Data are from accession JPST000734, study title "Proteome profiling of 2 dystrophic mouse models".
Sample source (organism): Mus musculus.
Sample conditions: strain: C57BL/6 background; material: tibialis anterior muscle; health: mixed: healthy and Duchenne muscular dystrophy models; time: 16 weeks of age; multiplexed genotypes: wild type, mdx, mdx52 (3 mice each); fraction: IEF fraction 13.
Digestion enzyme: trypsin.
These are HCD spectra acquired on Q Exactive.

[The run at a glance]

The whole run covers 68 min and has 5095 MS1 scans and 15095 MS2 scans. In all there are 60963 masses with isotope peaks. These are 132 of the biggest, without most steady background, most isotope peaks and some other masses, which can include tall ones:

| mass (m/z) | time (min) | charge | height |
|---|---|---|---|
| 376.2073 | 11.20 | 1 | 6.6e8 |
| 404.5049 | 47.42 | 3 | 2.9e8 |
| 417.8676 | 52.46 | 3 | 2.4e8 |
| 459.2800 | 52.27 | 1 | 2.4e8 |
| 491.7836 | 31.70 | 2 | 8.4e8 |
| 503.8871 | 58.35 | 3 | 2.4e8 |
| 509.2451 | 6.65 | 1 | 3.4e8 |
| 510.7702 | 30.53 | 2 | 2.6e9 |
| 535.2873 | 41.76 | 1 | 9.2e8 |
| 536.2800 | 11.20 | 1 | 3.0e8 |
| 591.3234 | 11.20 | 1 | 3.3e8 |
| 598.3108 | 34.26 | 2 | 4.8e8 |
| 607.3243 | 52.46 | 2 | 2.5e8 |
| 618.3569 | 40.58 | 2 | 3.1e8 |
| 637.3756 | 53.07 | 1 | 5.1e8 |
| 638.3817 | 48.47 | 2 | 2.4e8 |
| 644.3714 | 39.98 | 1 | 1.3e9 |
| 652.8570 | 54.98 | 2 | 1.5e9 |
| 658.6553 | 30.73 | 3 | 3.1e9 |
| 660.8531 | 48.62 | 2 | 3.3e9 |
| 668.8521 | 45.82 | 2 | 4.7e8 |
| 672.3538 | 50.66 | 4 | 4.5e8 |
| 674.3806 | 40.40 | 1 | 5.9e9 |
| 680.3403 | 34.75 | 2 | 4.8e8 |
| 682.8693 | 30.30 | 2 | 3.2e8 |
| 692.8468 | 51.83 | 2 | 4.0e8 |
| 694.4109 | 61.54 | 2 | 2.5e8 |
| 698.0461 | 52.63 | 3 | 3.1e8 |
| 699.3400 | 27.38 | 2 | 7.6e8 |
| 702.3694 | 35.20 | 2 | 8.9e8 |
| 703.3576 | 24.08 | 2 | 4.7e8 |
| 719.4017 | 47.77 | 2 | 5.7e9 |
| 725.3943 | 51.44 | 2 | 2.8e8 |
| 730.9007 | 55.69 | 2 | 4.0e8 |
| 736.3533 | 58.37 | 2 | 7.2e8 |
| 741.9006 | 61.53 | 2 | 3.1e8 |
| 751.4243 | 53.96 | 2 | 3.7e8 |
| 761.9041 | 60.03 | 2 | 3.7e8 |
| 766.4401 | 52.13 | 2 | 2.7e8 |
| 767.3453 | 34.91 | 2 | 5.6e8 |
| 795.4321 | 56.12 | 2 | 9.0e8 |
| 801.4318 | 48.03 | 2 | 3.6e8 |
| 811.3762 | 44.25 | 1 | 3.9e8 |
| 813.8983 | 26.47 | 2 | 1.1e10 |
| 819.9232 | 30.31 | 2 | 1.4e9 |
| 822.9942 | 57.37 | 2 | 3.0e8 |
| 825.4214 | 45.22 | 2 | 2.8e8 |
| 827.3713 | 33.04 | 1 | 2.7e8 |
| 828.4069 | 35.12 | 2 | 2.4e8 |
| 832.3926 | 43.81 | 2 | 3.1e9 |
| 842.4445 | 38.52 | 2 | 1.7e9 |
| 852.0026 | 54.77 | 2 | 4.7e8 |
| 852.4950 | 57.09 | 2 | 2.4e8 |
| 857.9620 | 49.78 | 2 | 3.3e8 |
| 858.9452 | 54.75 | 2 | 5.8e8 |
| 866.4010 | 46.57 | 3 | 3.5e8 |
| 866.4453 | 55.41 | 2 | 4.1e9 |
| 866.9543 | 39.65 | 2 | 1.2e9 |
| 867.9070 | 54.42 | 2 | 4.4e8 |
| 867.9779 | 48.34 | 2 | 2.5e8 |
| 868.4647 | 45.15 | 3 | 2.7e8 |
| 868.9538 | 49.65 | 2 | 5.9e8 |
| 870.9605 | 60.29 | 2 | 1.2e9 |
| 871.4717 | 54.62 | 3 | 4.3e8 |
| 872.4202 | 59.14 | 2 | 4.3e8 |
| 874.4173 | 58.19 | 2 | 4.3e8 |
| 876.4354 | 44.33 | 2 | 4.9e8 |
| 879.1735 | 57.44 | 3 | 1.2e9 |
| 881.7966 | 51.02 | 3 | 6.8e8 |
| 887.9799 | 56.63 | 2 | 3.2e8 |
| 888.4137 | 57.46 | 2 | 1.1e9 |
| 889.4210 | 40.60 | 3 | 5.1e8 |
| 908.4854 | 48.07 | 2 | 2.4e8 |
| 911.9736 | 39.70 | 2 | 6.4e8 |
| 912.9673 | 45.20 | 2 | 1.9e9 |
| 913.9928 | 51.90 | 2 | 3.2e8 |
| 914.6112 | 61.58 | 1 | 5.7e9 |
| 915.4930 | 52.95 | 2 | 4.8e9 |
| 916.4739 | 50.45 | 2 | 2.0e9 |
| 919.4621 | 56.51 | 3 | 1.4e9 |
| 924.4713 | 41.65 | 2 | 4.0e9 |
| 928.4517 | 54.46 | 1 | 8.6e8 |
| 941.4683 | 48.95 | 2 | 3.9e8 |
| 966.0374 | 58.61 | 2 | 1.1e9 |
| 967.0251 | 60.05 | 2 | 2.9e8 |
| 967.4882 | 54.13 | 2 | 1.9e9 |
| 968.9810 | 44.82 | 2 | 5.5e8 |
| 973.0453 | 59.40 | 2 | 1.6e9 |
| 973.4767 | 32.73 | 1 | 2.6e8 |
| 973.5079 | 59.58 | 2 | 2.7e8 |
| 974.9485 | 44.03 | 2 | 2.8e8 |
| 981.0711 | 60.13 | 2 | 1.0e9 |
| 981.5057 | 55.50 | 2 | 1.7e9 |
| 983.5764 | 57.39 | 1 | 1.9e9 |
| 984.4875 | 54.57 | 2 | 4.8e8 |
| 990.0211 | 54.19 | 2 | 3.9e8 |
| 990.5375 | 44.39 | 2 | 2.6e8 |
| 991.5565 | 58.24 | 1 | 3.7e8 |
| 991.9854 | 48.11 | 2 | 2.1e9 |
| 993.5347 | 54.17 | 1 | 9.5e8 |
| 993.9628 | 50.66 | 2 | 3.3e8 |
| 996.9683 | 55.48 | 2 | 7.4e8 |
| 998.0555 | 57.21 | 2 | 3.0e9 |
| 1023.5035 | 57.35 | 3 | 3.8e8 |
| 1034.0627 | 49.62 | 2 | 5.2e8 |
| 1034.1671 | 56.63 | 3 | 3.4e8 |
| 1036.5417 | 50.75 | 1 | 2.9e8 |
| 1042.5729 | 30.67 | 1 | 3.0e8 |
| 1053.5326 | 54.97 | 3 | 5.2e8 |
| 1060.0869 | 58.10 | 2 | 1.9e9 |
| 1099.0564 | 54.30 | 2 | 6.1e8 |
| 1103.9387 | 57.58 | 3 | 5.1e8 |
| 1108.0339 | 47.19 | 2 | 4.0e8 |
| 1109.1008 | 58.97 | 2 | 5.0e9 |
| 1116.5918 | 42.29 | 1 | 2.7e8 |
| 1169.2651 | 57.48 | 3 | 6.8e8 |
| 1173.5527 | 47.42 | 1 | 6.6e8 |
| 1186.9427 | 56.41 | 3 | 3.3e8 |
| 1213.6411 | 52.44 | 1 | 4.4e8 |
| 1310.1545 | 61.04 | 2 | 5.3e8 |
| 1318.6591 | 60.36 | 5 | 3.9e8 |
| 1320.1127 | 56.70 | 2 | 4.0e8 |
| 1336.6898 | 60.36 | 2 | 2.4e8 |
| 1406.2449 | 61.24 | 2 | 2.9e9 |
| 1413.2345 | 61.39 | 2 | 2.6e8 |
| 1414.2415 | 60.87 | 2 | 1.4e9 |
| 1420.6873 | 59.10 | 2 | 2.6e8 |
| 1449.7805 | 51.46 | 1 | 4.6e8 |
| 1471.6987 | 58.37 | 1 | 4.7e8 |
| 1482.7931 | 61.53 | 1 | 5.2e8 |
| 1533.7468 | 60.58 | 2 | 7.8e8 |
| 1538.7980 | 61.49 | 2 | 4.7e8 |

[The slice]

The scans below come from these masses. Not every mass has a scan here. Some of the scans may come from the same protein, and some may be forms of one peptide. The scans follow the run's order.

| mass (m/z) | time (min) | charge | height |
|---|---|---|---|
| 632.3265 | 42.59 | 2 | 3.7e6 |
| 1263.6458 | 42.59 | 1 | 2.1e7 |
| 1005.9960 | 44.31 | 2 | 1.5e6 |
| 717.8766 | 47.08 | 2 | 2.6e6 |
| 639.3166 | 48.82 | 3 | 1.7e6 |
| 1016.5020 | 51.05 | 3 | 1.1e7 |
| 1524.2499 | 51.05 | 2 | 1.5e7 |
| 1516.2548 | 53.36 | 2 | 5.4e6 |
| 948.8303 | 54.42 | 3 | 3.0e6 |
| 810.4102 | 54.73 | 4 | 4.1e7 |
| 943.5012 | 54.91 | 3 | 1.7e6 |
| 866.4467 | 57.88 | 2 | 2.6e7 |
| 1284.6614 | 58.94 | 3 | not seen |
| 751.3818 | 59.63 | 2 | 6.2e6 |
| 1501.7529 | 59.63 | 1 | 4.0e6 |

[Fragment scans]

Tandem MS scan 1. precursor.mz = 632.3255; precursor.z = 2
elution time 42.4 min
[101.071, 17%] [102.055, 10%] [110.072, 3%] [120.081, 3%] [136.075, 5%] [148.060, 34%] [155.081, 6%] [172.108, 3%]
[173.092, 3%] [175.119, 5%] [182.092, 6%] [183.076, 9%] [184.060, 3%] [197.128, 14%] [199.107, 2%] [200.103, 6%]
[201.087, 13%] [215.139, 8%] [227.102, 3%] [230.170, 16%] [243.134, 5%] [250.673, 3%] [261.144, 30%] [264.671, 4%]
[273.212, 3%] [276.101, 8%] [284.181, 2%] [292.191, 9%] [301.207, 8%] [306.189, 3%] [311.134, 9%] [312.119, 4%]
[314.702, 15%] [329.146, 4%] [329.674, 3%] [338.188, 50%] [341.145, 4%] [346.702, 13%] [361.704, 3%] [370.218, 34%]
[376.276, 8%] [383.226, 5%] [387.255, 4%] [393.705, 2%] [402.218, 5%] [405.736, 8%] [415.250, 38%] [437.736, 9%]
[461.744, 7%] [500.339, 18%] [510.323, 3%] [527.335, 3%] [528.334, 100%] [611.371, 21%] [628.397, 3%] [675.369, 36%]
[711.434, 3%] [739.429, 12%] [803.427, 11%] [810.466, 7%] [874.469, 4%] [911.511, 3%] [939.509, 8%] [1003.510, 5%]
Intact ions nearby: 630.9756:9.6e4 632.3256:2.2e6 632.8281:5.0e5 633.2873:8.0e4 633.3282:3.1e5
Peptide: (tmt)-ANLM(ox)QAEIE
Confidence in the match: 0.99
Peak assignments: y1 +E 148.060, y2 +I 261.144, b1 +(tmt)-A 301.207, b2 +N 415.250, b3 +L 528.334, b4 +M(ox) 675.369, b5 +Q 803.427, b6 +A 874.469, b7 +E 1003.510, y2-H2O 243.134, b3-H2O 510.323, b4-CH4SO 611.371, b5-CH4SO 739.429, b6-CH4SO 810.466, b7-CH4SO 939.509, a1 273.212, a2 387.255, a3 500.339, QA-CO internal 172.108, AE-CO internal 173.092, AE-H2O internal 183.076, QA internal 200.103, AE internal 201.087, M(ox)Q internal 276.101, QAE-H2O internal 311.134, QAE internal 329.146, imm. Q 101.071, imm. E 102.055, tag ion 230.170

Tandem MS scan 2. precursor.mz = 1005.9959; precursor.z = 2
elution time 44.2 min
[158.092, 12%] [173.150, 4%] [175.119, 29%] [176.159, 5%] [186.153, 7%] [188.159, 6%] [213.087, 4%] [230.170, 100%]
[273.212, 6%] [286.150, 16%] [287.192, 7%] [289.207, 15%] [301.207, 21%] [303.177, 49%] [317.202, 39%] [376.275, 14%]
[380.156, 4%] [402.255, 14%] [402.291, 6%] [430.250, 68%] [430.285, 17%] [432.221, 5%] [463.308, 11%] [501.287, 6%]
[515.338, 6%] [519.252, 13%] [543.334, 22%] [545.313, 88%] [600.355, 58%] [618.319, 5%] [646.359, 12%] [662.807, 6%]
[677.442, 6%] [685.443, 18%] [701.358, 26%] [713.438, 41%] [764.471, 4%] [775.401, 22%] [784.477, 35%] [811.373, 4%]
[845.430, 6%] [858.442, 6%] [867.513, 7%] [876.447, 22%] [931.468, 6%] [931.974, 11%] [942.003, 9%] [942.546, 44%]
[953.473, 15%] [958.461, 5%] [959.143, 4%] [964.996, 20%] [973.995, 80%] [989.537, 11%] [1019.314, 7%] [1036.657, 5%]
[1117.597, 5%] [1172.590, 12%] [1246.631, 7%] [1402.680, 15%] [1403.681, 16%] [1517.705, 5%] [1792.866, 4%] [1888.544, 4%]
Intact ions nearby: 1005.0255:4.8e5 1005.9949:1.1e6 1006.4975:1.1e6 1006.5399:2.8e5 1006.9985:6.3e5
Peptide: (tmt)-SLDTETLQEM(ox)VSEQR
Confidence in the match: 0.99
Peak assignments: y1 +R 175.119, y2 +Q 303.177, y3 +E 432.221, y4 +S 519.252, y5 +V 618.319, b1 +(tmt)-S 317.202, b2 +L 430.285, b3 +D 545.313, b4 +T 646.359, b5 +E 775.401, b6 +T 876.447, b7 +L 989.537, b8 +Q 1117.597, b9 +E 1246.631, y1-NH3 158.092, y2-NH3 286.150, y6-CH4SO 701.358, y8-CH4SO 958.461, y10-CH4SO 1172.590, y12-CH4SO 1402.680, y13-CH4SO 1517.705, b6-H2O 858.442, a1 289.207, a2 402.291, parent-CH4SO++ 973.995, tag ion 230.170, y12-CH4SO isotope 1403.681

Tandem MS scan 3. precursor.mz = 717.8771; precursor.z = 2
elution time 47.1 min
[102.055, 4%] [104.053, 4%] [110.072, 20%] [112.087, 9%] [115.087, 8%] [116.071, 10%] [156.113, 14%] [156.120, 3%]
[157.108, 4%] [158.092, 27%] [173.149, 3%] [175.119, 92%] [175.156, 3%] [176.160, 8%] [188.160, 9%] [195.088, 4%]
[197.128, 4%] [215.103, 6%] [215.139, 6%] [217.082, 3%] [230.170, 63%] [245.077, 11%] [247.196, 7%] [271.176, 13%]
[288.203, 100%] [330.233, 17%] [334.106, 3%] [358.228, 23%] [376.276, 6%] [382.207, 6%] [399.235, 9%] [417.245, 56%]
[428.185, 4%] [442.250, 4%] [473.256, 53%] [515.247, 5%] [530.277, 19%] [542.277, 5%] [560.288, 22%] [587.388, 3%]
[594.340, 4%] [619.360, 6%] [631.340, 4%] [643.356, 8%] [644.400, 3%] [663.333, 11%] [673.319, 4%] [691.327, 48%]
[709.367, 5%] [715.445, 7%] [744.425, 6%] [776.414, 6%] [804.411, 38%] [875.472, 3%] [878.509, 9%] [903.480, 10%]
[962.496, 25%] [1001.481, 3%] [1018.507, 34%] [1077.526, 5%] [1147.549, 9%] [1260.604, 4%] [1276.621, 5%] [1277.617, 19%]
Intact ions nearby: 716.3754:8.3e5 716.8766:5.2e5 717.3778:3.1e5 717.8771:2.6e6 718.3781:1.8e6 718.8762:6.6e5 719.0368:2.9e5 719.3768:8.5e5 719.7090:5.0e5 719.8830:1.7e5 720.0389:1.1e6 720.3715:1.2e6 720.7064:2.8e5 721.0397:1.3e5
Peptide: (tmt)-QDSMLVDELR
Confidence in the match: 0.99
Peak assignments: y1 +R 175.119, y2 +L 288.203, y3 +E 417.245, y5 +VD 631.340, y6 +L 744.425, y7 +M 875.472, y8 +S 962.496, y9 +D 1077.526, b1 +(tmt)-Q 358.228, b2 +D 473.256, b3 +S 560.288, b4 +M 691.327, b5 +L 804.411, b6 +V 903.480, b7 +D 1018.507, b8 +E 1147.549, y1-H2O 157.108, y1-NH3 158.092, y2-NH3 271.176, y3-H2O 399.235, y4-NH3 515.247, b3-H2O 542.277, b4-H2O 673.319, b7-NH3 1001.481, a1 330.233, a4 663.333, a5 776.414, parent-NH3++ 709.367, VD internal 215.103, DE-CO internal 217.082, DE internal 245.077, DSM internal 334.106, imm. E 102.055, imm. M 104.053, imm. R-NH3 112.087, tag ion 230.170

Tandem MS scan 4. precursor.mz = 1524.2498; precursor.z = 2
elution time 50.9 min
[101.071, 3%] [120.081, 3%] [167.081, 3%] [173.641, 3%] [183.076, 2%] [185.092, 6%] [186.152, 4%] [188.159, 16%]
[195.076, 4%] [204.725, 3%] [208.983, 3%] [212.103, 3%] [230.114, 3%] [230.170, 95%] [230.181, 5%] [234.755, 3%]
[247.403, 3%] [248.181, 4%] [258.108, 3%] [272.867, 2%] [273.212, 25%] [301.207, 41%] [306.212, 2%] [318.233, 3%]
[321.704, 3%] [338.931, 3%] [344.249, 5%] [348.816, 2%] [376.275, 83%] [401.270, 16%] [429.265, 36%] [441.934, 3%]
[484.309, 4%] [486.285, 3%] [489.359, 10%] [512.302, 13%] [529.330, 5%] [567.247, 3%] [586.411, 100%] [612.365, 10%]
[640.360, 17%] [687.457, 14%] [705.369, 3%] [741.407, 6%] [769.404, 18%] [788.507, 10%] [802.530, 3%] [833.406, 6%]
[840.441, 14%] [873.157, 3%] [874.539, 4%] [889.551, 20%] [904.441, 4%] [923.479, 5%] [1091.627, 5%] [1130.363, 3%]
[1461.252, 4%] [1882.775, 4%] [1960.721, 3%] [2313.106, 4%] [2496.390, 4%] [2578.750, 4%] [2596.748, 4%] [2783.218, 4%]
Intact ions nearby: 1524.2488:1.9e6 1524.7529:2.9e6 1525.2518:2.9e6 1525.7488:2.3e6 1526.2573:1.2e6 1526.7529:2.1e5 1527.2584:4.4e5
Peptide: (tmt)-AQM(ox)QEAM(ox)TQEVSDVFSDTTTPIK(tmt)
Confidence in the match: 0.99
Peak assignments: y1 +K(tmt) 376.275, y2 +I 489.359, y3 +P 586.411, y4 +T 687.457, y5 +T 788.507, y6 +T 889.551, b1 +(tmt)-A 301.207, b2 +Q 429.265, b5 +M(ox)QE 833.406, b6 +A 904.441, b3-CH4SO 512.302, b4-CH4SO 640.360, b5-CH4SO 769.404, b6-CH4SO 840.441, a1 273.212, a2 401.270, TQ-H2O internal 212.103, TQ internal 230.114, QE internal 258.108, imm. Q 101.071, imm. F 120.081, tag ion 230.170

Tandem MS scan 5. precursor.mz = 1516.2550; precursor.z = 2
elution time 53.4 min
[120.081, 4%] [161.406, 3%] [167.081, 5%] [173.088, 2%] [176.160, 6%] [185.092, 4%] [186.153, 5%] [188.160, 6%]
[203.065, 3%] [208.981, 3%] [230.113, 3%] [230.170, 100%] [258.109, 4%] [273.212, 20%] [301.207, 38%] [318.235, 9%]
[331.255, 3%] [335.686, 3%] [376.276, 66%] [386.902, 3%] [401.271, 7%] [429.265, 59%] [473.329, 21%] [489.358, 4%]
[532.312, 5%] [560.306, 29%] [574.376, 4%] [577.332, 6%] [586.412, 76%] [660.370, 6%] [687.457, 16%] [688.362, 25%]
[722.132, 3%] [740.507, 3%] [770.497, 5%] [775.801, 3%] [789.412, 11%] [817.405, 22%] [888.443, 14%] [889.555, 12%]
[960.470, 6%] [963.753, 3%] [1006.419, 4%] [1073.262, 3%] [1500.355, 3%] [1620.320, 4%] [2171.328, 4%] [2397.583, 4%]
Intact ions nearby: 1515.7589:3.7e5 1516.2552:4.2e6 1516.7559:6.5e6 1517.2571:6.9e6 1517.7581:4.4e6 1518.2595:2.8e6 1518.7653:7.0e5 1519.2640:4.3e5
Compared with scan 4, this peptide measures about 15.99 Da lighter. Recurring here: that scan's b1, b2, y1, y2, y3, y4 and y6. Shifted by that mass: that scan's b5 to 817.405, b6 to 888.443.
Peptide: (tmt)-AQMQEAM(ox)TQEVSDVFSDTTTPIK(tmt)
Confidence in the match: 0.99
Peak assignments: y1 +K(tmt) 376.276, y2 +I 489.358, y3 +P 586.412, y4 +T 687.457, y6 +TT 889.555, b1 +(tmt)-A 301.207, b2 +Q 429.265, b3 +M 560.306, b4 +Q 688.362, b5 +E 817.405, b6 +A 888.443, y5-H2O 770.497, a1 273.212, a2 401.271, a3 532.312, a4 660.370, a5 789.412, SD internal 203.065, TQ internal 230.113, QE internal 258.109, imm. F 120.081, tag ion 230.170

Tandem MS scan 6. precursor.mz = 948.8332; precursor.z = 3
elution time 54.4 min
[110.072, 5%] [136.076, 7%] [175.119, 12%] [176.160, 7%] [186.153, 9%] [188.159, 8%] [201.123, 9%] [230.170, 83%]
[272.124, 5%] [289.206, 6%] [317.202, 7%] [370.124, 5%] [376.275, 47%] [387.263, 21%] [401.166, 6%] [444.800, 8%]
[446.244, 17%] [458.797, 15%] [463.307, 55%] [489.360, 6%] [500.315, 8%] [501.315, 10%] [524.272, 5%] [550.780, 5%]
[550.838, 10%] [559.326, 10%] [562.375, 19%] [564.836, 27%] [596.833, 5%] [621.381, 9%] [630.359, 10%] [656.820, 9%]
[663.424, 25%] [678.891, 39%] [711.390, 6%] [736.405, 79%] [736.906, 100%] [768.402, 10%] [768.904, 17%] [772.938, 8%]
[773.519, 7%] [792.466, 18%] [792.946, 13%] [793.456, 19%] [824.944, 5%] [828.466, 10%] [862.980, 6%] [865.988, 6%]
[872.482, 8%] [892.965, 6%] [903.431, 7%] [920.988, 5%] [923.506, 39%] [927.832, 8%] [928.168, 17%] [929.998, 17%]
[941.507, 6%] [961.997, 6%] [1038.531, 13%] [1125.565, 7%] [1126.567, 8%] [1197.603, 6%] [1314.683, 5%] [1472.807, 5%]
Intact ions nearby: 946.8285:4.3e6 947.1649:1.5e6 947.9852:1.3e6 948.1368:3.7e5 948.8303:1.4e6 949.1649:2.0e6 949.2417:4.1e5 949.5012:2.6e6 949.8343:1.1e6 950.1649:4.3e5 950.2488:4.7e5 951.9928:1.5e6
Peptide: (tmt)-SELK(tmt)M(ox)EIDDLASN(deam)METVSK(tmt)
Confidence in the match: 0.99
Peak assignments: y1 +K(tmt) 376.275, y2 +S 463.307, y3 +V 562.375, y4 +T 663.424, y5 +E 792.466, y6 +M 923.506, y7 +N(deam) 1038.531, y8 +S 1125.565, b1 +(tmt)-S 317.202, b2 +E 446.244, b3 +L 559.326, b4++ +K(tmt) 458.797, b6++ +M(ox)E 596.833, b9++ +IDD 768.402, b10++ +L 824.944, a1 289.206, tag ion 230.170, b9++ isotope 768.904, y8 isotope 1126.567

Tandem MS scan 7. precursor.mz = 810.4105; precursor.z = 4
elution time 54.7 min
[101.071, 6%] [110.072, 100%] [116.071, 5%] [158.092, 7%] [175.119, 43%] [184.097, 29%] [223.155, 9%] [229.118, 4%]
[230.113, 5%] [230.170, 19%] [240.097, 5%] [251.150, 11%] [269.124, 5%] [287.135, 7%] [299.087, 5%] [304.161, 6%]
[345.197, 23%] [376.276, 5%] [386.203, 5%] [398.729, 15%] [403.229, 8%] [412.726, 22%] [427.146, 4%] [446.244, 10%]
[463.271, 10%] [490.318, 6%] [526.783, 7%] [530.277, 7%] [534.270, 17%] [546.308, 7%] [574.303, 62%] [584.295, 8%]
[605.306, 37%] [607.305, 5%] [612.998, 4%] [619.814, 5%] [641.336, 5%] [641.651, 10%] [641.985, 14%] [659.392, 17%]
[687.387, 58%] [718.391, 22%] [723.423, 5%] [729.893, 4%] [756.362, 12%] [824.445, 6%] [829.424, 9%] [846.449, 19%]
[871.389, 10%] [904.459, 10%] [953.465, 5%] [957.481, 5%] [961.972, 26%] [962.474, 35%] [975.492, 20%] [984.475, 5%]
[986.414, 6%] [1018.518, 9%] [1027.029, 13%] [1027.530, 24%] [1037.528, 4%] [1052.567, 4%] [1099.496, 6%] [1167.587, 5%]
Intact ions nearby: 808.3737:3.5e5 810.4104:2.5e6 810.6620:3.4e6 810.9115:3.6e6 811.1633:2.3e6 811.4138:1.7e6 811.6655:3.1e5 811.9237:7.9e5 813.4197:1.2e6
Peptide: (tmt)-DTQLHLDDALRGQDDLK(succ)EQLAMVER
Confidence in the match: 0.90
Peak assignments: y1 +R 175.119, y2 +E 304.161, y3 +V 403.229, y4 +M 534.270, y5 +A 605.306, y6 +L 718.391, y7 +Q 846.449, y8 +E 975.492, b1 +(tmt)-D 345.197, b2 +T 446.244, b3 +Q 574.303, b4 +L 687.387, b5 +H 824.445, b5++ 412.726, b7++ +LD 526.783, b8 +D 1167.587, b8++ 584.295, b9++ +A 619.814, b14++ 904.459, b15++ +D 961.972, b15+++ 641.651, b16++ +L 1018.518, y1-NH3 158.092, y2-NH3 287.135, y3-NH3 386.203, y7-NH3 829.424, y8-H2O 957.481, b15-NH3++ 953.465, a3 546.308, a4 659.392, LH-CO internal 223.155, LD internal 229.118, TQ internal 230.113, LH internal 251.150, imm. Q 101.071, imm. H 110.072, tag ion 230.170, b15+++ isotope 641.985, b15++ isotope 962.474

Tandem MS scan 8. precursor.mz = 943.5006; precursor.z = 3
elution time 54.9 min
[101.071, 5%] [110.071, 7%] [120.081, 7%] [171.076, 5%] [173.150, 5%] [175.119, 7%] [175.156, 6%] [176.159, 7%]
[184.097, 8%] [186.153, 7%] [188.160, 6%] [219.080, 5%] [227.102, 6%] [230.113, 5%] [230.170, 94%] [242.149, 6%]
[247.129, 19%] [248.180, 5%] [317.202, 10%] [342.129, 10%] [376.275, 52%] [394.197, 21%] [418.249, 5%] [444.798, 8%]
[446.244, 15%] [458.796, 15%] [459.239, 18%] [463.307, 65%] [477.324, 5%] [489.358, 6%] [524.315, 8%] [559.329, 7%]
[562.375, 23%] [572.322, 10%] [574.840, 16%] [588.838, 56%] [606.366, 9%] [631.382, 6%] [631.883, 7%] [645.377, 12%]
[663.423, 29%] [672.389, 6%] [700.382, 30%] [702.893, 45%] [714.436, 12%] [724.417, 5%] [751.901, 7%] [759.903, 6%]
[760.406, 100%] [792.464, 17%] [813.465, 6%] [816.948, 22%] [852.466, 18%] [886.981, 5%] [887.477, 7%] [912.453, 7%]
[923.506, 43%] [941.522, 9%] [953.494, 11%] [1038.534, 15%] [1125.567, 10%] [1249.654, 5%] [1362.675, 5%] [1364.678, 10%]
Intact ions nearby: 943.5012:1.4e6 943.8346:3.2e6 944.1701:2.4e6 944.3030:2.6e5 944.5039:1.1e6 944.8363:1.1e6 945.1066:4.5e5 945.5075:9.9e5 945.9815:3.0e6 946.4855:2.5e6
Relative to scan 6, the neutral mass is about 16.00 Da lighter. Shared peaks include that scan's y1, y2, y3, y4, y5, y6, y7 and y8. Moved by the same mass, divided by the ion's charge: that scan's b6++ to 588.838, b9++ to 760.406, b10++ to 816.948.
Peptide: (tmt)-SELK(tmt)MEIDDLASN(deam)METVSK(tmt)
Confidence in the match: 0.99
Peak assignments: y1 +K(tmt) 376.275, y2 +S 463.307, y3 +V 562.375, y4 +T 663.423, y5 +E 792.464, y6 +M 923.506, y7 +N(deam) 1038.534, y8 +S 1125.567, b1 +(tmt)-S 317.202, b2 +E 446.244, b3 +L 559.329, b4++ +K(tmt) 458.796, b5++ +M 524.315, b6++ +E 588.838, b7++ +I 645.377, b8++ +D 702.893, b9++ +D 760.406, b10++ +L 816.948, b11++ +A 852.466, b13++ +SN(deam) 953.494, b9-NH3++ 751.901, b12-H2O++ 886.981, b12-NH3++ 887.477, a2 418.249, tag ion 230.170

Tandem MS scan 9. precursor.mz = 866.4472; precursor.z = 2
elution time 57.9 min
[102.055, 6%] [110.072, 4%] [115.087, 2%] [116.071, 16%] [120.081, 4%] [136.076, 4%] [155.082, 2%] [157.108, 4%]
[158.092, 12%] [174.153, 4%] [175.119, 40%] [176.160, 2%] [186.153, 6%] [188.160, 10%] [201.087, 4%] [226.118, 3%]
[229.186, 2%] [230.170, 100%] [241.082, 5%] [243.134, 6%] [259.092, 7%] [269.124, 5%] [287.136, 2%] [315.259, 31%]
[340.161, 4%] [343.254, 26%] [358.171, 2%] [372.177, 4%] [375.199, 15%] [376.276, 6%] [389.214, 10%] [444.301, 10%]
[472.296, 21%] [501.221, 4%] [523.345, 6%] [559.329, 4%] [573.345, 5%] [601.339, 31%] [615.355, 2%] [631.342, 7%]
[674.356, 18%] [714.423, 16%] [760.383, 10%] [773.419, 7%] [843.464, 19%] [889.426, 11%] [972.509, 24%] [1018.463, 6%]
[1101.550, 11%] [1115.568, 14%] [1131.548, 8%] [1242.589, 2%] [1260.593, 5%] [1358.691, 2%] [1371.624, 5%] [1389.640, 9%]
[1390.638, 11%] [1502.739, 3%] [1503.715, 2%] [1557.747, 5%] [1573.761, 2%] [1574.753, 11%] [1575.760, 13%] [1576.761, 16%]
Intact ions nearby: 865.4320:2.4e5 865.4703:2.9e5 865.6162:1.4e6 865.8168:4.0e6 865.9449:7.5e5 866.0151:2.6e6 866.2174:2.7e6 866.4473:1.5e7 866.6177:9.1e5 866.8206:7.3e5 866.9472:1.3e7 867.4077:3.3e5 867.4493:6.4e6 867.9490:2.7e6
Peptide: (tmt)-IEELEEEIE(me)AER
Confidence in the match: 0.85
Peak assignments: y1 +R 175.119, y3 +AE 375.199, y5 +IE(me) 631.342, y6 +E 760.383, y7 +E 889.426, y8 +E 1018.463, y9 +L 1131.548, y10 +E 1260.593, y11 +E 1389.640, b1 +(tmt)-I 343.254, b2 +E 472.296, b3 +E 601.339, b4 +L 714.423, b5 +E 843.464, b6 +E 972.509, b7 +E 1101.550, y1-H2O 157.108, y1-NH3 158.092, y2-NH3 287.136, y3-NH3 358.171, y10-H2O 1242.589, y11-H2O 1371.624, a1 315.259, a2 444.301, a3 573.345, AE internal 201.087, EE-H2O internal 241.082, EL internal 243.134, EE internal 259.092, EEL internal 372.177, EELE internal 501.221, imm. E 102.055, tag ion 230.170, y11 isotope 1390.638

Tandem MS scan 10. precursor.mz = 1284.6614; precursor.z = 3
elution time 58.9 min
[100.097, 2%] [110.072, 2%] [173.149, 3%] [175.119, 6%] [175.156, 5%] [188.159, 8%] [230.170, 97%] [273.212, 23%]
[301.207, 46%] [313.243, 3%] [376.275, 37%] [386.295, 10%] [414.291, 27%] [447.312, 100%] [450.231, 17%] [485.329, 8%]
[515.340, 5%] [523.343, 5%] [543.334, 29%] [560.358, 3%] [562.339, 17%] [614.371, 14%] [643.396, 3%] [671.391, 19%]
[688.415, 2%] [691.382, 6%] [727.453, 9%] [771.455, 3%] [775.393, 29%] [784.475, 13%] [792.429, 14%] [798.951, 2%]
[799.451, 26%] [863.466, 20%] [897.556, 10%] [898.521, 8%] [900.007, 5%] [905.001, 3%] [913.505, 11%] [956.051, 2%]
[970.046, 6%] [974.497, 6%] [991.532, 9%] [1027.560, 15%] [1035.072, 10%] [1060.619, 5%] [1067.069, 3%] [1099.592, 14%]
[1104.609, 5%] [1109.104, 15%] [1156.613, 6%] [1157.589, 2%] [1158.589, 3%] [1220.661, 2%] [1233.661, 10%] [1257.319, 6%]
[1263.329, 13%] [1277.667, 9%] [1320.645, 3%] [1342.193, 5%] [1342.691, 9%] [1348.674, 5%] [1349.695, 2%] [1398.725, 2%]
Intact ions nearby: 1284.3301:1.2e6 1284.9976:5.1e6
Peptide: (tmt)-ALEQQVEEM(ox)K(tmt)TQLEELEDELQATEDAK(tmt) isolated at M+1
Confidence in the match: 0.95
Peak assignments: y1 +K(tmt) 376.275, y2 +A 447.312, y3 +D 562.339, y4 +E 691.382, y5 +T 792.429, y6 +A 863.466, y7 +Q 991.532, y8 +L 1104.609, y9 +E 1233.661, y10 +D 1348.674, b1 +(tmt)-A 301.207, b2 +L 414.291, b3 +E 543.334, b4 +Q 671.391, b5 +Q 799.451, b6 +V 898.521, b7 +E 1027.560, b8 +E 1156.613, y7-NH3 974.497, a1 273.212, a2 386.295, a3 515.340, a4 643.396, a5 771.455, tag ion 230.170

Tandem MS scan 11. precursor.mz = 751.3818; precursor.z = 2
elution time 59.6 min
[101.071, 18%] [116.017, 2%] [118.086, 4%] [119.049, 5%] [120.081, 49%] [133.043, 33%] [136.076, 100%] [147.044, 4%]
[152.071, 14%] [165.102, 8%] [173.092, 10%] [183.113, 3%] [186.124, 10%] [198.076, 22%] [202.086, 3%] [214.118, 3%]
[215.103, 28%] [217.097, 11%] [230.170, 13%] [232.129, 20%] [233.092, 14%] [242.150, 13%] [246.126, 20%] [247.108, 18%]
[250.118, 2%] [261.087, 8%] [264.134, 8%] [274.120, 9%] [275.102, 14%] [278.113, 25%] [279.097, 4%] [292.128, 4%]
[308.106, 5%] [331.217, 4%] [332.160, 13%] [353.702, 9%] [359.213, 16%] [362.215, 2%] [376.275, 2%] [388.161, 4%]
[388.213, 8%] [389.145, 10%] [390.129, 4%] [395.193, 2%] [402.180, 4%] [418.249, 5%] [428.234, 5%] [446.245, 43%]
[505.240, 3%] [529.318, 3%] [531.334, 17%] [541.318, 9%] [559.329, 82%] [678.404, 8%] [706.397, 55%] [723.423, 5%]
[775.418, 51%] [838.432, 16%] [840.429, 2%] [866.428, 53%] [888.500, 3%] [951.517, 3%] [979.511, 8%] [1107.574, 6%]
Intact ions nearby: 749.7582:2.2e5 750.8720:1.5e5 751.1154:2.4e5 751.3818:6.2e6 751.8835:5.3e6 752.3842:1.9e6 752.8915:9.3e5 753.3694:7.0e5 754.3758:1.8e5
Peptide: (tmt)-ESIFC(cam)IQYNV
Confidence in the match: 0.99
Peak assignments: y1 +V 118.086, y2 +N 232.129, y3 +Y 395.193, b1 +(tmt)-E 359.213, b2 +S 446.245, b3 +I 559.329, b4 +F 706.397, b5 +C(cam) 866.428, b6 +I 979.511, b7 +Q 1107.574, y2-H2O 214.118, y2-NH3 215.103, y4-H2O 505.240, b2-H2O 428.234, b3-H2O 541.318, a1 331.217, a2 418.249, a3 531.334, a4 678.404, a5 838.432, a6 951.517, IQ internal 242.150, C(cam)I-CO internal 246.126, YN-CO internal 250.118, QY-CO internal 264.134, C(cam)I internal 274.120, YN internal 278.113, QY internal 292.128, FC(cam) internal 308.106, C(cam)IQ internal 402.180, imm. Q 101.071, imm. F 120.081, imm. C(cam) 133.043, imm. Y 136.076, tag ion 230.170

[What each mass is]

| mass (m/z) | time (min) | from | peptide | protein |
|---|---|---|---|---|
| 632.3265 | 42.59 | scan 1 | (tmt)-ANLM(ox)QAEIE | Myh4 |
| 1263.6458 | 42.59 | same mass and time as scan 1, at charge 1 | (tmt)-ANLM(ox)QAEIE | Myh4 |
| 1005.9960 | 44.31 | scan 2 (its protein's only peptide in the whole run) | (tmt)-SLDTETLQEM(ox)VSEQR | Lrsam1 (rests on one peptide) |
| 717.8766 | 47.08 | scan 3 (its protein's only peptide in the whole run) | (tmt)-QDSMLVDELR | Epx (rests on one peptide) |
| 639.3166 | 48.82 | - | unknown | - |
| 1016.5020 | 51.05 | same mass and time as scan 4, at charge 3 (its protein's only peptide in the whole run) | (tmt)-AQM(ox)QEAM(ox)TQEVSDVFSDTTTPIK(tmt) | Vcl (rests on one peptide) |
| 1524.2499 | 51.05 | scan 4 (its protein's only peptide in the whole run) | (tmt)-AQM(ox)QEAM(ox)TQEVSDVFSDTTTPIK(tmt) | Vcl (rests on one peptide) |
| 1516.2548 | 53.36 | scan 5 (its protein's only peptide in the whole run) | (tmt)-AQMQEAM(ox)TQEVSDVFSDTTTPIK(tmt) | Vcl (rests on one peptide) |
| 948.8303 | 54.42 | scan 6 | (tmt)-SELK(tmt)M(ox)EIDDLASN(deam)METVSK(tmt) | Myh4 |
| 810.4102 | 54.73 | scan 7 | (tmt)-DTQLHLDDALRGQDDLK(succ)EQLAMVER | Myh4 |
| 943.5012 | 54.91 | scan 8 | (tmt)-SELK(tmt)MEIDDLASN(deam)METVSK(tmt) | Myh4 |
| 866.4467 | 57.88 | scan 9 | (tmt)-IEELEEEIE(me)AER | Myh4 (or a close relative) |
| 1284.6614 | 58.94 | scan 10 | (tmt)-ALEQQVEEM(ox)K(tmt)TQLEELEDELQATEDAK(tmt) isolated at M+1 | Myh9 |
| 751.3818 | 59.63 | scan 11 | (tmt)-ESIFC(cam)IQYNV | Myh4 (or a close relative) |
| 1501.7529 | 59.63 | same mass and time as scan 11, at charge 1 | (tmt)-ESIFC(cam)IQYNV | Myh4 (or a close relative) |

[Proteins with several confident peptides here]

- Scans 1, 6, 7, 8, 9 and 11: 5 peptides of Myosin-4 (Myh4, Q5SX39). These scans cover residues 813-822, 1119-1130, 1226-1244, 1656-1680 and 1682-1690 of its 1939 residues. 2 of the peptides could also come from a close relative.